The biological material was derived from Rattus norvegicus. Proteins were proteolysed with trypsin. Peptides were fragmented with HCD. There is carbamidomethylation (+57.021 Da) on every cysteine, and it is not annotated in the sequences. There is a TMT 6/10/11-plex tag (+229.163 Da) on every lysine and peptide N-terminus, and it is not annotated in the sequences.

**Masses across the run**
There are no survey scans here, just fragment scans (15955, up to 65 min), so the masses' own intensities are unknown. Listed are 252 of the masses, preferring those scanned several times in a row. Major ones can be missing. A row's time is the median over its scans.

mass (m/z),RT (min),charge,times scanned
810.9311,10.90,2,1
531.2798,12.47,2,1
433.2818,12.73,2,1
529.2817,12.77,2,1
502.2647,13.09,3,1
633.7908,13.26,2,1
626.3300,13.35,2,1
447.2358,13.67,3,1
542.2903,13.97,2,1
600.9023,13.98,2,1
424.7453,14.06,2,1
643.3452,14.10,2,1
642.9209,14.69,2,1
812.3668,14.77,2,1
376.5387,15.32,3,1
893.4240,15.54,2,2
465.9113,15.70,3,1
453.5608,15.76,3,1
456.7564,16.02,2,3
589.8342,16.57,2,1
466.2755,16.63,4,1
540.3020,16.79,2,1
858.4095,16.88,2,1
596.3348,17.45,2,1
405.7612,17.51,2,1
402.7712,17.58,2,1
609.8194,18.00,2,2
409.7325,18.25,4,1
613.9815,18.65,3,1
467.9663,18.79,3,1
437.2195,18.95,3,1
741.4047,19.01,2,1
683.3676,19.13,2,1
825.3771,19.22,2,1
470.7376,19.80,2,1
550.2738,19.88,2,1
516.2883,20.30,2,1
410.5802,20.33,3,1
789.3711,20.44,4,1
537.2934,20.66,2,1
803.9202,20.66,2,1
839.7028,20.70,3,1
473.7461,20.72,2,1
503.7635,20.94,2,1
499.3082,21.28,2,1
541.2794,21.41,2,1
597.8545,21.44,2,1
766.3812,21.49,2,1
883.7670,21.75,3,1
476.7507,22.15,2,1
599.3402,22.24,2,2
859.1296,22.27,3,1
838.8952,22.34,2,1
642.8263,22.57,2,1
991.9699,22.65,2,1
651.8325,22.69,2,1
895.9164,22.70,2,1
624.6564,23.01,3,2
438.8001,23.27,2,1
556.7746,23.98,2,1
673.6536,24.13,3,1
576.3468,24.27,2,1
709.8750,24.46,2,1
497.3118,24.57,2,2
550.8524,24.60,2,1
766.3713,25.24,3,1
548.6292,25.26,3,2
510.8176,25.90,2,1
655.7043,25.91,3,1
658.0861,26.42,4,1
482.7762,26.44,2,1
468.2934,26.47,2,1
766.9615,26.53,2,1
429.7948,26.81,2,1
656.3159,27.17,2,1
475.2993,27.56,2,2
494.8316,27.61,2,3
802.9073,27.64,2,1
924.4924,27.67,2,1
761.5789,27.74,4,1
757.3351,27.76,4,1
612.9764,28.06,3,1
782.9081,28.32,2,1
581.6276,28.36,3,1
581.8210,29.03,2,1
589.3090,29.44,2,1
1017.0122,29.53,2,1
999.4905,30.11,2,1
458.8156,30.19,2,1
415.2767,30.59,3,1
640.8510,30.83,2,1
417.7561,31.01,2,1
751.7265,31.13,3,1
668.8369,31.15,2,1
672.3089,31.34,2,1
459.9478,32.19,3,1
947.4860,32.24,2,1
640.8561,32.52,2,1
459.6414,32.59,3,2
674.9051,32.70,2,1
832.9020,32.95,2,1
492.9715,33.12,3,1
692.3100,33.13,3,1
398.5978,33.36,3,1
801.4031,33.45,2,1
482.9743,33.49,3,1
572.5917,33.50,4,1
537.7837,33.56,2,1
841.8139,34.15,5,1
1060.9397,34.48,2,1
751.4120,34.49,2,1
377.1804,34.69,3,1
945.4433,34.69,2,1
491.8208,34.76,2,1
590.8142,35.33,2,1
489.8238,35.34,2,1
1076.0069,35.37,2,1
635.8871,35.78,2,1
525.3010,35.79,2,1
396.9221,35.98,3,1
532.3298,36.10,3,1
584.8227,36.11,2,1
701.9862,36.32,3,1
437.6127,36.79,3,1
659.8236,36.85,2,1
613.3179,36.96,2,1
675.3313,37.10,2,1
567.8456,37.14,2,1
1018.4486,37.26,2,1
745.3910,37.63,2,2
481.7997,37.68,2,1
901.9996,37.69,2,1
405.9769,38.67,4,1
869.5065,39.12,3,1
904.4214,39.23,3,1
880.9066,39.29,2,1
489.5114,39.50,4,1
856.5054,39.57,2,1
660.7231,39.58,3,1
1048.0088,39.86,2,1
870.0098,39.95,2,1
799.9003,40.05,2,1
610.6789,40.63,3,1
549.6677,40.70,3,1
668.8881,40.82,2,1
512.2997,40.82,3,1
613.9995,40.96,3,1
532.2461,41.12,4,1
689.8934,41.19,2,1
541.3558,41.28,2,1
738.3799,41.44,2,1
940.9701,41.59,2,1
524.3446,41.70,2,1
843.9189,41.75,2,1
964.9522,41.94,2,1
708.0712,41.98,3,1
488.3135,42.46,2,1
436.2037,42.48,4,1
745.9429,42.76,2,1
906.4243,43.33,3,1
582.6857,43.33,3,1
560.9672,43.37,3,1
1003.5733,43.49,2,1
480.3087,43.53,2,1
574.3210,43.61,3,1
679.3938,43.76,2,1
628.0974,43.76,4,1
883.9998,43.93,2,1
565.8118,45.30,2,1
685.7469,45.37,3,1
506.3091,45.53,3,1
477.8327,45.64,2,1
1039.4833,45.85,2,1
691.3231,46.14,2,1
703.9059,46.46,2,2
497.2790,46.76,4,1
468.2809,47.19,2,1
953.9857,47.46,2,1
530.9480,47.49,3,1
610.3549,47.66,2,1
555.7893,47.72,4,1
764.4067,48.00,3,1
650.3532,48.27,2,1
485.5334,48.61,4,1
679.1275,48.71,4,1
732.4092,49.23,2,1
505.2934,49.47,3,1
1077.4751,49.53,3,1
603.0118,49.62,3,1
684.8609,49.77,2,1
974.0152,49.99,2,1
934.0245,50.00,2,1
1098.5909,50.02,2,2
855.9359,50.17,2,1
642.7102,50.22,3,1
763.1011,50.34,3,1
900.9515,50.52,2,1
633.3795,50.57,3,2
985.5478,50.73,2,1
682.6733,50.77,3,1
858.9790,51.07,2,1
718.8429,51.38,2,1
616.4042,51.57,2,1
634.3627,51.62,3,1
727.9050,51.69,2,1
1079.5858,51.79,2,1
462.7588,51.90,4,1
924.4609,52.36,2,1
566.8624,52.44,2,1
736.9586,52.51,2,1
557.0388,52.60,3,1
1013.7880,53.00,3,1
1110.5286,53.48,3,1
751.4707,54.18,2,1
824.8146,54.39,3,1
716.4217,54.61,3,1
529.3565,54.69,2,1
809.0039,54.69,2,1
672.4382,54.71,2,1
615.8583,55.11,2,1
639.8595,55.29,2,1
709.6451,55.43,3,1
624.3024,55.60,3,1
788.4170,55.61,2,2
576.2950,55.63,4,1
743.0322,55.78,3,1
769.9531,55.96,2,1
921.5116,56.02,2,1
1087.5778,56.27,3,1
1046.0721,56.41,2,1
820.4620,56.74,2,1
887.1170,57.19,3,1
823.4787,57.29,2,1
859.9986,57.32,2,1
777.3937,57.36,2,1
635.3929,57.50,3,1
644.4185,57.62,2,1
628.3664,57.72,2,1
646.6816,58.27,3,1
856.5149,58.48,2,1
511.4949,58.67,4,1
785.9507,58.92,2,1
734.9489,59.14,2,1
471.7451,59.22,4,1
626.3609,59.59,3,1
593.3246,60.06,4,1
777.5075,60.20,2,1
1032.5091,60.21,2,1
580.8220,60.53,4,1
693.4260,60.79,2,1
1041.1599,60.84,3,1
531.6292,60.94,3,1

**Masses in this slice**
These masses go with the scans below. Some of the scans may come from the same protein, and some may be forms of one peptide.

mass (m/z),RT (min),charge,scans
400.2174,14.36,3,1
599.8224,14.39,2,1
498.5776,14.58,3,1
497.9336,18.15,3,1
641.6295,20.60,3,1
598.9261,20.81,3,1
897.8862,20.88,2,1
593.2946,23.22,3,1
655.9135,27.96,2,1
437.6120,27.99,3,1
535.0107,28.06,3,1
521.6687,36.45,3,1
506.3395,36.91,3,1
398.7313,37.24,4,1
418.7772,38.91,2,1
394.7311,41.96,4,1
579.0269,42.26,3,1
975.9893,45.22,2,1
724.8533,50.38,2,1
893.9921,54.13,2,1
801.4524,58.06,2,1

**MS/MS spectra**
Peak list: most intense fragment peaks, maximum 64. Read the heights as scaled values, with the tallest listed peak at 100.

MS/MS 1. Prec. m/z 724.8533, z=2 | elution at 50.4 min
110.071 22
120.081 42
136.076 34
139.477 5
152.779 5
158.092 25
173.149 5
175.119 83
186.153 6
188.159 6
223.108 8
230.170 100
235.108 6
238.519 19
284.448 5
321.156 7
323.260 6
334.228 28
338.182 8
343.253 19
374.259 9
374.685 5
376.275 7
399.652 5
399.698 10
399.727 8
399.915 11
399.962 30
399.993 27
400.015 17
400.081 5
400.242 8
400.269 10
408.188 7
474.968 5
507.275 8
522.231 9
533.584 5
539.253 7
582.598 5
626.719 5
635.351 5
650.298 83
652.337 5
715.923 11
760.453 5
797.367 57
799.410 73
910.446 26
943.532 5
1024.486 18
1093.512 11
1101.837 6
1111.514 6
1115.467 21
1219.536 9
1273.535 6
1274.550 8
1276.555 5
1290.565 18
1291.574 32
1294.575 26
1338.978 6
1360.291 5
Candidate peptides:
- SW(+31.99)DFLNSYR - highly likely
Matched peaks: 175.119 -> y1, 338.182 -> y2, 539.253 -> y4, 652.337 -> y5, 799.410 -> y6, 650.298 -> b3, 797.367 -> b4, 910.446 -> b5, 1024.486 -> b6, 1111.514 -> b7, 158.092 -> y1-NH3, 321.156 -> y2-NH3, 408.188 -> y3-NH3, 522.231 -> y4-NH3, 1115.467 -> y8-NH3, 1093.512 -> b7-H2O, 507.275 -> a2, 120.081 -> Imm-F, 136.076 -> Imm-Y, 230.170 -> whole tag

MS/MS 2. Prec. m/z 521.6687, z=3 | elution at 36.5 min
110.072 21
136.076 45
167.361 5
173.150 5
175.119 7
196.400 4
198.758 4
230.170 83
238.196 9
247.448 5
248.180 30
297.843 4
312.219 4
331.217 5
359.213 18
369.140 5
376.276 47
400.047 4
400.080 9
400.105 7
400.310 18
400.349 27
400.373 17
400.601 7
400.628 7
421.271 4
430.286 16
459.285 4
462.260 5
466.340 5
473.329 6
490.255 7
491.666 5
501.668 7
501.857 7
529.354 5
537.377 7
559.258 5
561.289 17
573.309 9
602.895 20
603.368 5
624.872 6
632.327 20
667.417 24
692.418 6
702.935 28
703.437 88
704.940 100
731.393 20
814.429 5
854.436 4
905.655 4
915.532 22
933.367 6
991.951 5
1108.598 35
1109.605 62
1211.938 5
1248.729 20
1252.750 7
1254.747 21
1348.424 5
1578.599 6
Candidate peptides:
- EMAAVVKK - almost certain
Matched peaks: 376.276 -> y1, 466.340 -> y4²⁺, 501.857 -> y5²⁺, 537.377 -> y6²⁺, 602.895 -> y7²⁺, 359.213 -> b1, 490.255 -> b2, 561.289 -> b3, 632.327 -> b4, 731.393 -> b5, 331.217 -> a1, 462.260 -> a2, 230.170 -> whole tag

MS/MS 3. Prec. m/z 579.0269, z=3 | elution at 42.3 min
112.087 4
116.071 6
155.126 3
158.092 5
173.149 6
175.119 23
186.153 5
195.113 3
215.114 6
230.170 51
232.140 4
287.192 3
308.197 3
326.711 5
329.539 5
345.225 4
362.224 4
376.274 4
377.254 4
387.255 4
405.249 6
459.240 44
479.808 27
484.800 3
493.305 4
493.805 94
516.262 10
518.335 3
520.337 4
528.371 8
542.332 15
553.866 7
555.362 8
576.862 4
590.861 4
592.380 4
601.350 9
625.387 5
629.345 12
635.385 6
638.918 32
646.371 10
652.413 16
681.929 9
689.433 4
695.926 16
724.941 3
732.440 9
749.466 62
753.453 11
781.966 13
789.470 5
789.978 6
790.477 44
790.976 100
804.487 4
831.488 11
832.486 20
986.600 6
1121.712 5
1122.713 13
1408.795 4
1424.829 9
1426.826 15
Candidate peptides:
- GGDGLKPPPIIGR - almost certain
Matched peaks: 175.119 -> y1, 232.140 -> y2, 345.225 -> y3, 555.362 -> y5, 652.413 -> y6, 326.711 -> y6²⁺, 749.466 -> y7, 553.866 -> y8²⁺, 638.918 -> y10²⁺, 724.941 -> y12²⁺, 287.192 -> b1, 459.240 -> b3, 516.262 -> b4, 629.345 -> b5, 986.600 -> b6, 493.805 -> b6²⁺, 542.332 -> b7²⁺, 590.861 -> b8²⁺, 695.926 -> b10²⁺, 158.092 -> y1-NH3, 215.114 -> y2-NH3, 635.385 -> y6-NH3, 732.440 -> y7-NH3, 484.800 -> b6-H2O²⁺, 601.350 -> a5, 195.113 -> internal-PP, 308.197 -> internal-PPI, 405.249 -> internal-PPPI, 518.335 -> internal-PPPII, 528.371 -> internal-GLK, 112.087 -> Imm-R-NH3, 230.170 -> whole tag

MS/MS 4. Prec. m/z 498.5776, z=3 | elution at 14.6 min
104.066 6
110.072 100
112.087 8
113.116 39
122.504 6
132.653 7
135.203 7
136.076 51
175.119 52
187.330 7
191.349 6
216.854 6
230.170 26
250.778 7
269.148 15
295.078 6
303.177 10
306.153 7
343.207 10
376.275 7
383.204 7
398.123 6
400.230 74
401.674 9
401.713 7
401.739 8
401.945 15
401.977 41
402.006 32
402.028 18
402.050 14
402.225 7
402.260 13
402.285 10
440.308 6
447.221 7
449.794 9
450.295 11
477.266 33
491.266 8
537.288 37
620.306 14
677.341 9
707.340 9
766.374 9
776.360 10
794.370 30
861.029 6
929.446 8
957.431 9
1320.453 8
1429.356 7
Candidate peptides:
- SSSESSYHGPAR - almost certain
Matched peaks: 175.119 -> y1, 343.207 -> y3, 400.230 -> y4, 537.288 -> y5, 269.148 -> y5²⁺, 491.266 -> b3, 620.306 -> b4, 707.340 -> b5, 794.370 -> b6, 957.431 -> b7, 383.204 -> y4-NH3, 776.360 -> b6-H2O, 766.374 -> a6, 110.072 -> Imm-H, 112.087 -> Imm-R-NH3, 136.076 -> Imm-Y, 230.170 -> whole tag

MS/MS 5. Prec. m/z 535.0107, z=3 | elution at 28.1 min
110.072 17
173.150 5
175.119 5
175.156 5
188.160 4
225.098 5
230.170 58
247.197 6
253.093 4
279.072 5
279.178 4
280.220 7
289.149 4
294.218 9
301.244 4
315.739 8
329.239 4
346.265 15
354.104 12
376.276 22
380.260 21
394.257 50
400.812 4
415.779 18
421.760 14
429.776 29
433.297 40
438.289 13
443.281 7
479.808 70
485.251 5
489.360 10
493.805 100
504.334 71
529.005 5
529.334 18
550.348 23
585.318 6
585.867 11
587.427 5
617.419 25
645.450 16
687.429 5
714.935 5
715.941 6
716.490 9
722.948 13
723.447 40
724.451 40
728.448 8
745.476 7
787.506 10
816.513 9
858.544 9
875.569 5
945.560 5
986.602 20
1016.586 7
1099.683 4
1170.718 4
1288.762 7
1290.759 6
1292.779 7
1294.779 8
Candidate peptides:
- KAEAQIAGK - almost certain
Matched peaks: 376.276 -> y1, 433.297 -> y2, 504.334 -> y3, 617.419 -> y4, 745.476 -> y5, 816.513 -> y6, 945.560 -> y7, 1016.586 -> y8, 587.427 -> b1, 294.218 -> b1²⁺, 787.506 -> b3, 394.257 -> b3²⁺, 858.544 -> b4, 429.776 -> b4²⁺, 986.602 -> b5, 493.805 -> b5²⁺, 1099.683 -> b6, 550.348 -> b6²⁺, 1170.718 -> b7, 585.867 -> b7²⁺, 728.448 -> y5-NH3, 529.005 -> p-H2O³⁺, 529.334 -> p-NH3³⁺, 230.170 -> whole tag

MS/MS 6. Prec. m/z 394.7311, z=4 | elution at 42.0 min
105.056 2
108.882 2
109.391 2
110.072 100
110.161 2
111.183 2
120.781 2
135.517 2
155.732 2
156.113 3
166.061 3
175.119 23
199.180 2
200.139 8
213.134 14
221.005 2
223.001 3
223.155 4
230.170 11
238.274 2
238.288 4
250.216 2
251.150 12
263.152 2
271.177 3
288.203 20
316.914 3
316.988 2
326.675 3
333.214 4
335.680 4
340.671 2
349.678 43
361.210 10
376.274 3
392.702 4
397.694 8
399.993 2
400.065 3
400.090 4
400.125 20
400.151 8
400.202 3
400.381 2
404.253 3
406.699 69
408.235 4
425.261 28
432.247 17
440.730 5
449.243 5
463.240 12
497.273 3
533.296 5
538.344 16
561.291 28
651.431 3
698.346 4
Candidate peptides:
- MAEHNLLLHLR - almost certain
Matched peaks: 175.119 -> y1, 288.203 -> y2, 425.261 -> y3, 213.134 -> y3²⁺, 538.344 -> y4, 651.431 -> y5, 361.210 -> b1, 432.247 -> b2, 561.291 -> b3, 698.346 -> b4, 349.678 -> b4²⁺, 406.699 -> b5²⁺, 463.240 -> b6²⁺, 271.177 -> y2-NH3, 408.235 -> y3-NH3, 340.671 -> b4-H2O²⁺, 397.694 -> b5-H2O²⁺, 333.214 -> a1, 404.253 -> a2, 533.296 -> a3, 223.155 -> internal-LH-CO, 251.150 -> internal-LH, 110.072 -> Imm-H, 230.170 -> whole tag

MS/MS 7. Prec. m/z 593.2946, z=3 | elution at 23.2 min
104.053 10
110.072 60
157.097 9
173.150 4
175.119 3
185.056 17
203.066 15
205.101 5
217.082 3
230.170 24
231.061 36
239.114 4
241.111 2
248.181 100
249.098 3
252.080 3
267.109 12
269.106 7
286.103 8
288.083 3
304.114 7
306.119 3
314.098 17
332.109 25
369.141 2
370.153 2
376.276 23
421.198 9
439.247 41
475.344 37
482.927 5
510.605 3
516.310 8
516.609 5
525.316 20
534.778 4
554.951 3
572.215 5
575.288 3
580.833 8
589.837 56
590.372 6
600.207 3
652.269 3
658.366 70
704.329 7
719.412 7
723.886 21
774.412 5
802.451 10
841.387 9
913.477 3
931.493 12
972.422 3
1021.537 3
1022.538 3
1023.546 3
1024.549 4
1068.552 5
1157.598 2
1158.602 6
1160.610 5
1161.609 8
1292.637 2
Candidate peptides:
- DDTMHETEDVK - highly likely
Matched peaks: 376.276 -> y1, 475.344 -> y2, 590.372 -> y3, 719.412 -> y4, 652.269 -> b9²⁺, 802.451 -> y5-H2O, 931.493 -> y6-H2O, 1068.552 -> y7-H2O, 534.778 -> y7-H2O²⁺, 370.153 -> internal-TMH, 104.053 -> Imm-M, 110.072 -> Imm-H, 230.170 -> whole tag

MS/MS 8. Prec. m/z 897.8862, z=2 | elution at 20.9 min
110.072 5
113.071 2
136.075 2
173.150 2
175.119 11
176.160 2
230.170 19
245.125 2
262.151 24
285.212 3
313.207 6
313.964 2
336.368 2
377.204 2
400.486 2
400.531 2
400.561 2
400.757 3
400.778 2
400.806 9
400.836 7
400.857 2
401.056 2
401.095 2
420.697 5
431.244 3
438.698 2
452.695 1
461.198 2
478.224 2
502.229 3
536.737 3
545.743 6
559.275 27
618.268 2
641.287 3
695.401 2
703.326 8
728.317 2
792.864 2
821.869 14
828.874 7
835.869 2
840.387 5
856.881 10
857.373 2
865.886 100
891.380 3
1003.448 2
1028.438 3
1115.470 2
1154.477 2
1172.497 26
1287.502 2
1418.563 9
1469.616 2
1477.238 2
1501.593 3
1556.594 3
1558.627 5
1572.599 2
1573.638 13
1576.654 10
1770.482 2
Candidate peptides:
- M(+15.99)MN(+0.98)GSHYSYSESR - almost certain
Matched peaks: 175.119 -> y1, 262.151 -> y2, 478.224 -> y4, 641.287 -> y5, 728.317 -> y6, 891.380 -> y7, 1028.438 -> y8, 1115.470 -> y9, 1172.497 -> y10, 1418.563 -> y12, 377.204 -> b1, 452.695 -> b6²⁺, 1154.477 -> b8, 245.125 -> y2-NH3, 461.198 -> y4-NH3, 559.275 -> b3-CH4SO, 703.326 -> b5-CH4SO, 840.387 -> b6-CH4SO, 1003.448 -> b7-CH4SO, 1469.616 -> b11-CH4SO, 865.886 -> p-CH4SO²⁺, 110.072 -> Imm-H, 136.075 -> Imm-Y, 230.170 -> whole tag

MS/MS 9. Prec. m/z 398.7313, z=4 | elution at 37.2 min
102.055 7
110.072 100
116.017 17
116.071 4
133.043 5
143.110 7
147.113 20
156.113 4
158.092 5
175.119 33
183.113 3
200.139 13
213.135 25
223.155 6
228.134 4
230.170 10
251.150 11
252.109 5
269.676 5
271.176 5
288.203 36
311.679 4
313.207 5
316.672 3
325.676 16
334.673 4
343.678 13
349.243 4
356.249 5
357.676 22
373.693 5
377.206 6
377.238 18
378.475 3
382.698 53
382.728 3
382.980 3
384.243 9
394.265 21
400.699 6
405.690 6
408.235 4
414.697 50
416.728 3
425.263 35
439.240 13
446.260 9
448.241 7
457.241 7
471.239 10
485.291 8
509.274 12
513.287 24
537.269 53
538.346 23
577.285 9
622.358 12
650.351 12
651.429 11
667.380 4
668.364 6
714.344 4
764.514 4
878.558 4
Compared with scan 6, this peptide measures about 16.00 Da heavier. Recurring here: that scan's y1, y2, y3, y3²⁺, y4 and y5. Shifted by that mass, divided by the ion's charge: scan 6's b1 to 377.206, b2 to 448.241, b3 to 577.285, b4 to 714.344, b4²⁺ to 357.676.
Candidate peptides:
- M(+15.99)AEHNLLLHLR - almost certain
Matched peaks: 175.119 -> y1, 288.203 -> y2, 425.263 -> y3, 213.135 -> y3²⁺, 538.346 -> y4, 269.676 -> y4²⁺, 651.429 -> y5, 764.514 -> y6, 878.558 -> y7, 377.206 -> b1, 448.241 -> b2, 577.285 -> b3, 714.344 -> b4, 357.676 -> b4²⁺, 414.697 -> b5²⁺, 471.239 -> b6²⁺, 158.092 -> y1-NH3, 271.176 -> y2-NH3, 408.235 -> y3-NH3, 384.243 -> b2-CH4SO, 513.287 -> b3-CH4SO, 650.351 -> b4-CH4SO, 405.690 -> b5-H2O²⁺, 382.728 -> p-CH4SO⁴⁺, 200.139 -> internal-NL-CO, 223.155 -> internal-LH-CO, 228.134 -> internal-NL, 251.150 -> internal-LH, 252.109 -> internal-HN, 102.055 -> Imm-E, 110.072 -> Imm-H, 230.170 -> whole tag, 382.980 -> p-CH4SO⁴⁺ iso1

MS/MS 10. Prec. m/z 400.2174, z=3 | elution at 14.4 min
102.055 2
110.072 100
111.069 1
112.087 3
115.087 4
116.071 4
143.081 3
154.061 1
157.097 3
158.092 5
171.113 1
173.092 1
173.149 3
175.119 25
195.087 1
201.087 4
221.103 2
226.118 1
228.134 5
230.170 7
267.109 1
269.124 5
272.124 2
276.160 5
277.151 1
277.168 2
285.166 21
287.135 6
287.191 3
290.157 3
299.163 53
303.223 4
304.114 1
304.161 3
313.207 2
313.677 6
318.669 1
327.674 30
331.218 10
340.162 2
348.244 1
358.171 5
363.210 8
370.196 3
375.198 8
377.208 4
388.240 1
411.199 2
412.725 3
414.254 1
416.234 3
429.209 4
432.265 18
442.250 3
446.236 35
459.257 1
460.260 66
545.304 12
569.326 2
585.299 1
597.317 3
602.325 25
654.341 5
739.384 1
Candidate peptides:
- TEHGVAAER - almost certain
Matched peaks: 175.119 -> y1, 304.161 -> y2, 375.198 -> y3, 446.236 -> y4, 545.304 -> y5, 602.325 -> y6, 739.384 -> y7, 370.196 -> y7²⁺, 331.218 -> b1, 460.260 -> b2, 597.317 -> b3, 299.163 -> b3²⁺, 654.341 -> b4, 327.674 -> b4²⁺, 377.208 -> b5²⁺, 412.725 -> b6²⁺, 158.092 -> y1-NH3, 287.135 -> y2-NH3, 358.171 -> y3-NH3, 429.209 -> y4-NH3, 585.299 -> y6-NH3, 442.250 -> b2-H2O, 290.157 -> b3-H2O²⁺, 318.669 -> b4-H2O²⁺, 303.223 -> a1, 432.265 -> a2, 569.326 -> a3, 115.087 -> internal-AA-CO, 143.081 -> internal-AA, 157.097 -> internal-GV, 171.113 -> internal-VA, 173.092 -> internal-AE-CO, 195.087 -> internal-HG, 201.087 -> internal-AE, 228.134 -> internal-GVA, 267.109 -> internal-EH, 272.124 -> internal-AAE, 102.055 -> Imm-E, 110.072 -> Imm-H, 112.087 -> Imm-R-NH3, 230.170 -> whole tag

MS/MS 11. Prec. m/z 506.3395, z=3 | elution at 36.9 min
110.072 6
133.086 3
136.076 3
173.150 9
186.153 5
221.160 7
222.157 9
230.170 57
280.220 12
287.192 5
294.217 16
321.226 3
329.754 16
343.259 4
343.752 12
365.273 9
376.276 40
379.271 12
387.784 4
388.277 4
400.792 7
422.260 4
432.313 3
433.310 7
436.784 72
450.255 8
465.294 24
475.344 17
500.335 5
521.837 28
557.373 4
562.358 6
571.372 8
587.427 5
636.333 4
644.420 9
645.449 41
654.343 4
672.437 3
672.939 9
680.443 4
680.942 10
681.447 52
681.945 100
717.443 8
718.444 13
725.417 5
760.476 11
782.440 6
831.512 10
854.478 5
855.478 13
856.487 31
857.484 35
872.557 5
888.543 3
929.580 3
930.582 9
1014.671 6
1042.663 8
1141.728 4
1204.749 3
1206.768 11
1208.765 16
Candidate peptides:
- KVADGLVK - almost certain
Matched peaks: 376.276 -> y1, 475.344 -> y2, 645.449 -> y4, 760.476 -> y5, 831.512 -> y6, 930.582 -> y7, 587.427 -> b1, 294.217 -> b1²⁺, 343.752 -> b2²⁺, 379.271 -> b3²⁺, 872.557 -> b4, 436.784 -> b4²⁺, 929.580 -> b5, 465.294 -> b5²⁺, 1042.663 -> b6, 521.837 -> b6²⁺, 1141.728 -> b7, 571.372 -> b7²⁺, 1014.671 -> a6, 500.335 -> p-H2O³⁺, 230.170 -> whole tag

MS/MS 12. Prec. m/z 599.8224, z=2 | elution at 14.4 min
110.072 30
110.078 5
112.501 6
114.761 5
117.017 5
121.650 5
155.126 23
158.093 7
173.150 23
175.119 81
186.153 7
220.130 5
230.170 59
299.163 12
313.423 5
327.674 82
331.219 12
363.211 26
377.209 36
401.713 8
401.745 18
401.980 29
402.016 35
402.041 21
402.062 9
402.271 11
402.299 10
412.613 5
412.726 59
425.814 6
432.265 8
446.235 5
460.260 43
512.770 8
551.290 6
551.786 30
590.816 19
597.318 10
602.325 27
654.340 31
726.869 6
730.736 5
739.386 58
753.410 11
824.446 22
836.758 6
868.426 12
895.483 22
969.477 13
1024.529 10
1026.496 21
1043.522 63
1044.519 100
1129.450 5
Same neutral mass as scan 10, in a different charge state and at about the same time. Recurring here: that scan's b4, b4²⁺, b5²⁺, b6²⁺, y1, y4, y6 and y7.
Candidate peptides:
- TEHGVAAER - almost certain
Matched peaks: 175.119 -> y1, 446.235 -> y4, 602.325 -> y6, 739.386 -> y7, 868.426 -> y8, 331.219 -> b1, 460.260 -> b2, 597.318 -> b3, 654.340 -> b4, 327.674 -> b4²⁺, 753.410 -> b5, 377.209 -> b5²⁺, 824.446 -> b6, 412.726 -> b6²⁺, 895.483 -> b7, 1024.529 -> b8, 512.770 -> b8²⁺, 158.093 -> y1-NH3, 432.265 -> a2, 590.816 -> p-H2O²⁺, 110.072 -> Imm-H, 230.170 -> whole tag

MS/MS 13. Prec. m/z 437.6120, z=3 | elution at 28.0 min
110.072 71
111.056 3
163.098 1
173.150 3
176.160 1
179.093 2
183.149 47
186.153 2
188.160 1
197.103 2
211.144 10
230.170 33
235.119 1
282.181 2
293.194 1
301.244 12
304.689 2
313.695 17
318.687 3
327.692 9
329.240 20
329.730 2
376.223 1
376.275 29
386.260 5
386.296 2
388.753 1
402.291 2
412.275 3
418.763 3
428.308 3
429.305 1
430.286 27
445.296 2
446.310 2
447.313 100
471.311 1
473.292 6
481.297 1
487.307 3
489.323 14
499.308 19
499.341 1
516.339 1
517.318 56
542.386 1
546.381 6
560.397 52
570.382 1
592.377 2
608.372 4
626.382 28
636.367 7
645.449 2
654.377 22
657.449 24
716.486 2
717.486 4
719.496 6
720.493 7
Candidate peptides:
- VTSHPLAK - almost certain
Matched peaks: 376.275 -> y1, 447.313 -> y2, 560.397 -> y3, 657.449 -> y4, 329.240 -> b1, 430.286 -> b2, 517.318 -> b3, 654.377 -> b4, 327.692 -> b4²⁺, 429.305 -> y2-H2O, 542.386 -> y3-H2O, 412.275 -> b2-H2O, 499.308 -> b3-H2O, 636.367 -> b4-H2O, 318.687 -> b4-H2O²⁺, 301.244 -> a1, 402.291 -> a2, 489.323 -> a3, 626.382 -> a4, 183.149 -> internal-PL-CO, 211.144 -> internal-PL, 235.119 -> internal-HP, 282.181 -> internal-PLA, 110.072 -> Imm-H, 230.170 -> whole tag

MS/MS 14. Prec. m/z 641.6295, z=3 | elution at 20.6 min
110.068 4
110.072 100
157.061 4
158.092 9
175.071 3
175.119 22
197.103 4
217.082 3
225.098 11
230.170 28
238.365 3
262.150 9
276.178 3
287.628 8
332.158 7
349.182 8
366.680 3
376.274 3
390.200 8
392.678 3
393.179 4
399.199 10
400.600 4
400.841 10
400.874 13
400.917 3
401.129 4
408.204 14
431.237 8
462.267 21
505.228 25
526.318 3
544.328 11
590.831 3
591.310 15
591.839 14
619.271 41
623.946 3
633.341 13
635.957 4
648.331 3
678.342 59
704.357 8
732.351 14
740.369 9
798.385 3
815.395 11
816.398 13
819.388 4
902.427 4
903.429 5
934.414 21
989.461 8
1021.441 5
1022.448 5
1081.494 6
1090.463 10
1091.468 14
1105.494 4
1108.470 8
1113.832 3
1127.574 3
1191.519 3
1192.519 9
Candidate peptides:
- CDNLSDSSHSEISSR - almost certain
Matched peaks: 175.119 -> y1, 262.150 -> y2, 349.182 -> y3, 462.267 -> y4, 591.310 -> y5, 678.342 -> y6, 815.395 -> y7, 408.204 -> y7²⁺, 902.427 -> y8, 989.461 -> y9, 1191.519 -> y11, 390.200 -> b1, 505.228 -> b2, 619.271 -> b3, 732.351 -> b4, 819.388 -> b5, 934.414 -> b6, 1021.441 -> b7, 1108.470 -> b8, 158.092 -> y1-NH3, 332.158 -> y3-NH3, 798.385 -> y7-NH3, 399.199 -> y7-H2O²⁺, 1090.463 -> b8-H2O, 704.357 -> a4, 635.957 -> p-NH3³⁺, 157.061 -> internal-SS-H2O, 175.071 -> internal-SS, 197.103 -> internal-SH-CO, 217.082 -> internal-SE, 225.098 -> internal-SH, 110.072 -> Imm-H, 230.170 -> whole tag, 903.429 -> y8 iso1, 1022.448 -> b7 iso1

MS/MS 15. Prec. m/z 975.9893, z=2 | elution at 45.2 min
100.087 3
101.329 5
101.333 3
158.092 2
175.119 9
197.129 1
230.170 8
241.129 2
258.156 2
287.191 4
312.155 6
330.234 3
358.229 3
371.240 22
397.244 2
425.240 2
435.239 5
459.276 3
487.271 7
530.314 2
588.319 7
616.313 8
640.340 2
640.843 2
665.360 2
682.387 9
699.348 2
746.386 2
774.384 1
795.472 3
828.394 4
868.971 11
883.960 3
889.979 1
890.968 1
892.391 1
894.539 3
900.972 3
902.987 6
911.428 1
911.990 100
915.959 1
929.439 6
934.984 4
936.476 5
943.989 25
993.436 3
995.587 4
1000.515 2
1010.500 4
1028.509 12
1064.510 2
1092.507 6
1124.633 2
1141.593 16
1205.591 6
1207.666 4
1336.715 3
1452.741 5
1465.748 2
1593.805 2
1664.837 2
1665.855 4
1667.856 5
Candidate peptides:
- GAEEM(+15.99)ETVIPVDIM(+15.99)R - almost certain
Matched peaks: 175.119 -> y1, 435.239 -> y3, 746.386 -> y6, 287.191 -> b1, 358.229 -> b2, 487.271 -> b3, 616.313 -> b4, 892.391 -> b6, 993.436 -> b7, 1092.507 -> b8, 1205.591 -> b9, 158.092 -> y1-NH3, 258.156 -> y2-CH4SO, 371.240 -> y3-CH4SO, 682.387 -> y6-CH4SO, 795.472 -> y7-CH4SO, 894.539 -> y8-CH4SO, 995.587 -> y9-CH4SO, 1124.633 -> y10-CH4SO, 699.348 -> b5-CH4SO, 828.394 -> b6-CH4SO, 929.439 -> b7-CH4SO, 1028.509 -> b8-CH4SO, 1141.593 -> b9-CH4SO, 1452.741 -> b12-CH4SO, 330.234 -> a2, 459.276 -> a3, 588.319 -> a4, 1064.510 -> a8, 943.989 -> p-CH4SO²⁺, 230.170 -> whole tag

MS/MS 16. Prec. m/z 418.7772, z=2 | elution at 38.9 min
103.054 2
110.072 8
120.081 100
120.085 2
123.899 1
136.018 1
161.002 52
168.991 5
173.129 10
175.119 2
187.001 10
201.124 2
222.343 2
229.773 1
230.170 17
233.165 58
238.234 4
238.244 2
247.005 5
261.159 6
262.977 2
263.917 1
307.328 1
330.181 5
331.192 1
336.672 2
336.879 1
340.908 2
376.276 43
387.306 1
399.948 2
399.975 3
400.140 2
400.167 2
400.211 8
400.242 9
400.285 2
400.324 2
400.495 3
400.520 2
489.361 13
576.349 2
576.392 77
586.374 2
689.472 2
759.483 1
Candidate peptides: no confident match

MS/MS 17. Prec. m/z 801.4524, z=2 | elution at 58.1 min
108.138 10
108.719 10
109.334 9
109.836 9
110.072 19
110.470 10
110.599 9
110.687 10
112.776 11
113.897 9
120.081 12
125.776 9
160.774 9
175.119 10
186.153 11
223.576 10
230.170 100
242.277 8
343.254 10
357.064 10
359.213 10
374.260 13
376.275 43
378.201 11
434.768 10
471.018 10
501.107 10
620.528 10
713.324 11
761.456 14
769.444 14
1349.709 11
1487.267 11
Candidate peptides: no confident match

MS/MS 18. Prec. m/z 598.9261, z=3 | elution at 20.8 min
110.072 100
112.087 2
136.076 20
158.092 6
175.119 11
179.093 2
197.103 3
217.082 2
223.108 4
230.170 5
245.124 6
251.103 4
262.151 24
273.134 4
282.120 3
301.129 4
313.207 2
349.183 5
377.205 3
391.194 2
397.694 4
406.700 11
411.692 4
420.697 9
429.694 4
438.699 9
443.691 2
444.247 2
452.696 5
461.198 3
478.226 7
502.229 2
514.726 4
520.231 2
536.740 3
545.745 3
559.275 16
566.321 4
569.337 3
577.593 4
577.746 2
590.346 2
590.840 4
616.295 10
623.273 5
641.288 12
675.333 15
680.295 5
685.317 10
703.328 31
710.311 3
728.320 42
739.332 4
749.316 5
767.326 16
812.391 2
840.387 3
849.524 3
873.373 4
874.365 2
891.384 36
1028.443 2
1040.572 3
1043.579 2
The same neutral mass as scan 8, at another charge and at about the same time. Recurring here: that scan's b6²⁺, y1, y2, y4, y5, y6, y7 and y8.
Candidate peptides:
- M(+15.99)MN(+0.98)GSHYSYSESR - highly likely
- MM(+15.99)N(+0.98)GSHYSYSESR - less likely
These differ only in where the modification sits.
Matched peaks (top candidate): 175.119 -> y1, 262.151 -> y2, 391.194 -> y3, 478.226 -> y4, 641.288 -> y5, 728.320 -> y6, 891.384 -> y7, 1028.443 -> y8, 514.726 -> y8²⁺, 377.205 -> b1, 623.273 -> b3, 680.295 -> b4, 767.326 -> b5, 452.696 -> b6²⁺, 577.746 -> b8²⁺, 158.092 -> y1-NH3, 245.124 -> y2-NH3, 461.198 -> y4-NH3, 710.311 -> y6-H2O, 873.373 -> y7-H2O, 874.365 -> y7-NH3, 444.247 -> b2-CH4SO, 559.275 -> b3-CH4SO, 616.295 -> b4-CH4SO, 703.328 -> b5-CH4SO, 749.316 -> b5-H2O, 840.387 -> b6-CH4SO, 443.691 -> b6-H2O²⁺, 739.332 -> a5, 577.593 -> p-CH4SO³⁺, 217.082 -> internal-SE, 223.108 -> internal-YS-CO, 251.103 -> internal-YS, 273.134 -> internal-HY-CO, 282.120 -> internal-GSH, 301.129 -> internal-HY, 110.072 -> Imm-H, 112.087 -> Imm-R-NH3, 136.076 -> Imm-Y, 230.170 -> whole tag

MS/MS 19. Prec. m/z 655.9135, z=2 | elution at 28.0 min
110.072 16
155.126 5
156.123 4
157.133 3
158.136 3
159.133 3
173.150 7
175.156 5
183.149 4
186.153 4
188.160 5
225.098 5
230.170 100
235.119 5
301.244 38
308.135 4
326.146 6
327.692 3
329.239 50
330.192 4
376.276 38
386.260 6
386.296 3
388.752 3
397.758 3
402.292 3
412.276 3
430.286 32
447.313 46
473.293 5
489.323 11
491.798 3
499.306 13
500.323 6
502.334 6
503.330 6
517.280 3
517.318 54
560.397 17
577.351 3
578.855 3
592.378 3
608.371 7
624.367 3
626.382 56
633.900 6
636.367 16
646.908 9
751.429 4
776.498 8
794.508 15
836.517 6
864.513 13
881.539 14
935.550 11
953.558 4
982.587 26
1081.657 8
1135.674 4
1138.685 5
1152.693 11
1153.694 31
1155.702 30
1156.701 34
The same neutral mass as scan 13, in a different charge state and at about the same time. Shared peaks include scan 13's b1, b2, b3, b4²⁺, y1, y2 and y3.
Candidate peptides:
- VTSHPLAK - almost certain
Matched peaks: 376.276 -> y1, 447.313 -> y2, 560.397 -> y3, 794.508 -> y5, 397.758 -> y5²⁺, 881.539 -> y6, 982.587 -> y7, 491.798 -> y7²⁺, 329.239 -> b1, 430.286 -> b2, 517.318 -> b3, 327.692 -> b4²⁺, 751.429 -> b5, 864.513 -> b6, 935.550 -> b7, 412.276 -> b2-H2O, 499.306 -> b3-H2O, 636.367 -> b4-H2O, 301.244 -> a1, 402.292 -> a2, 489.323 -> a3, 836.517 -> a6, 646.908 -> p-H2O²⁺, 225.098 -> internal-SH, 235.119 -> internal-HP, 308.135 -> internal-TSH-H2O, 326.146 -> internal-TSH, 110.072 -> Imm-H, 230.170 -> whole tag

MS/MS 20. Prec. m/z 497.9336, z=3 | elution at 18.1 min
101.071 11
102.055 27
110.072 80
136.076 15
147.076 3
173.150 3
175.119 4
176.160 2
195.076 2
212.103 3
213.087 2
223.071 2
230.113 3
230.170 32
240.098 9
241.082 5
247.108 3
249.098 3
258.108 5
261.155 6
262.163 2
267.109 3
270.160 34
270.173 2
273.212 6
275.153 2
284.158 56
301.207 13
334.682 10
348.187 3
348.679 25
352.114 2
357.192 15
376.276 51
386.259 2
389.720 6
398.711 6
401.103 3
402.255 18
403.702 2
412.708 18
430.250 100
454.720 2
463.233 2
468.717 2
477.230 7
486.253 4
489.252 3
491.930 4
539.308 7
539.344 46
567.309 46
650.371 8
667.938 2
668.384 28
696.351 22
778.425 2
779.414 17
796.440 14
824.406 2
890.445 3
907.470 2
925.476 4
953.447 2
Candidate peptides:
- AEHEQEYK - almost certain
Matched peaks: 376.276 -> y1, 539.344 -> y2, 270.173 -> y2²⁺, 668.384 -> y3, 796.440 -> y4, 925.476 -> y5, 301.207 -> b1, 430.250 -> b2, 567.309 -> b3, 284.158 -> b3²⁺, 696.351 -> b4, 348.679 -> b4²⁺, 824.406 -> b5, 412.708 -> b5²⁺, 953.447 -> b6, 477.230 -> b6²⁺, 650.371 -> y3-H2O, 778.425 -> y4-H2O, 779.414 -> y4-NH3, 389.720 -> y4-H2O²⁺, 907.470 -> y5-H2O, 275.153 -> b3-H2O²⁺, 403.702 -> b5-H2O²⁺, 468.717 -> b6-NH3²⁺, 273.212 -> a1, 402.255 -> a2, 491.930 -> p-H2O³⁺, 230.113 -> internal-EQ-CO, 240.098 -> internal-EQ-H2O, 249.098 -> internal-EH-H2O, 258.108 -> internal-EQ, 267.109 -> internal-EH, 101.071 -> Imm-Q, 102.055 -> Imm-E, 110.072 -> Imm-H, 136.076 -> Imm-Y, 230.170 -> whole tag

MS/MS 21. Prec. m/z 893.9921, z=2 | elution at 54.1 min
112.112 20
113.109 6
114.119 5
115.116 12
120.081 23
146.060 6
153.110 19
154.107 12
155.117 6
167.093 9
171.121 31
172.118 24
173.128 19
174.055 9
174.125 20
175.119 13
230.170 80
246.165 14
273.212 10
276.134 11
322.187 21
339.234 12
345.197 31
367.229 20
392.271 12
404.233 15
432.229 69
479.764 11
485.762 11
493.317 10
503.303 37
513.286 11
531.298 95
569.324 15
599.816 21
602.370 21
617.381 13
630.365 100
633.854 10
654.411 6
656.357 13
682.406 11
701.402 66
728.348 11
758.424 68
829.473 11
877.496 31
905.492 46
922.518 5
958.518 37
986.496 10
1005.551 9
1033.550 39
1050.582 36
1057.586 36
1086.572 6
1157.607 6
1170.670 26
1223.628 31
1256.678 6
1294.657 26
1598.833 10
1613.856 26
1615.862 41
Candidate peptides: unknown

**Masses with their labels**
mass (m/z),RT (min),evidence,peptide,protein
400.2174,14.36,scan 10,TEHGVAAER,Acot11
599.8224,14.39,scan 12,TEHGVAAER,Acot11
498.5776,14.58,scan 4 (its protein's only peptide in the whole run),SSSESSYHGPAR,Fgd5 (rests on one peptide)
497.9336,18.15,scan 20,AEHEQEYK,Tnik
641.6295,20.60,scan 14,CDNLSDSSHSEISSR,Rapgef6
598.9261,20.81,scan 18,M(+15.99)MN(+0.98)GSHYSYSESR (site uncertain),Park7
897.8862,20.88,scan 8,M(+15.99)MN(+0.98)GSHYSYSESR,Park7
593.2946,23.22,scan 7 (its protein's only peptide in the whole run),DDTMHETEDVK,Uqcrb (rests on one peptide)
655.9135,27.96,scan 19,VTSHPLAK,Park7
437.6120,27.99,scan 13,VTSHPLAK,Park7
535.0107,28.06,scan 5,KAEAQIAGK,Got2
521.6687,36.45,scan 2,EMAAVVKK,Got2
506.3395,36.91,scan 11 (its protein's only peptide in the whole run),KVADGLVK,Dctn3 (rests on one peptide)
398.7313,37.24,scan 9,M(+15.99)AEHNLLLHLR,Lactb2
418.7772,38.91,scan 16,unknown,-
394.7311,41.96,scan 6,MAEHNLLLHLR,Lactb2
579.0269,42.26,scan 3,GGDGLKPPPIIGR,Ola1
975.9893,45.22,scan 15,GAEEM(+15.99)ETVIPVDIM(+15.99)R,Park7
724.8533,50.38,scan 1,SW(+31.99)DFLNSYR,Rapgef6
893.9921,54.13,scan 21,unknown,-
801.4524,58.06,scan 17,unknown,-

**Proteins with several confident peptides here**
- Scans 1 and 14: 2 peptides of Rap guanine nucleotide exchange factor 6 (Rapgef6, A0A8I6ADK8). These scans cover residues 1266-1280 and 1392-1400 of its 1614 residues.
- Scans 2 and 5: 2 peptides of Aspartate aminotransferase, mitochondrial (Got2, P00507). These scans cover residues 82-90 and 228-235 of its 430 residues.
- Scans 8, 13, 15, 18 and 19: 3 peptides of Parkinson disease protein 7 homolog (Park7, O88767). These scans cover residues 13-27, 123-130 and 133-145 of its 189 residues.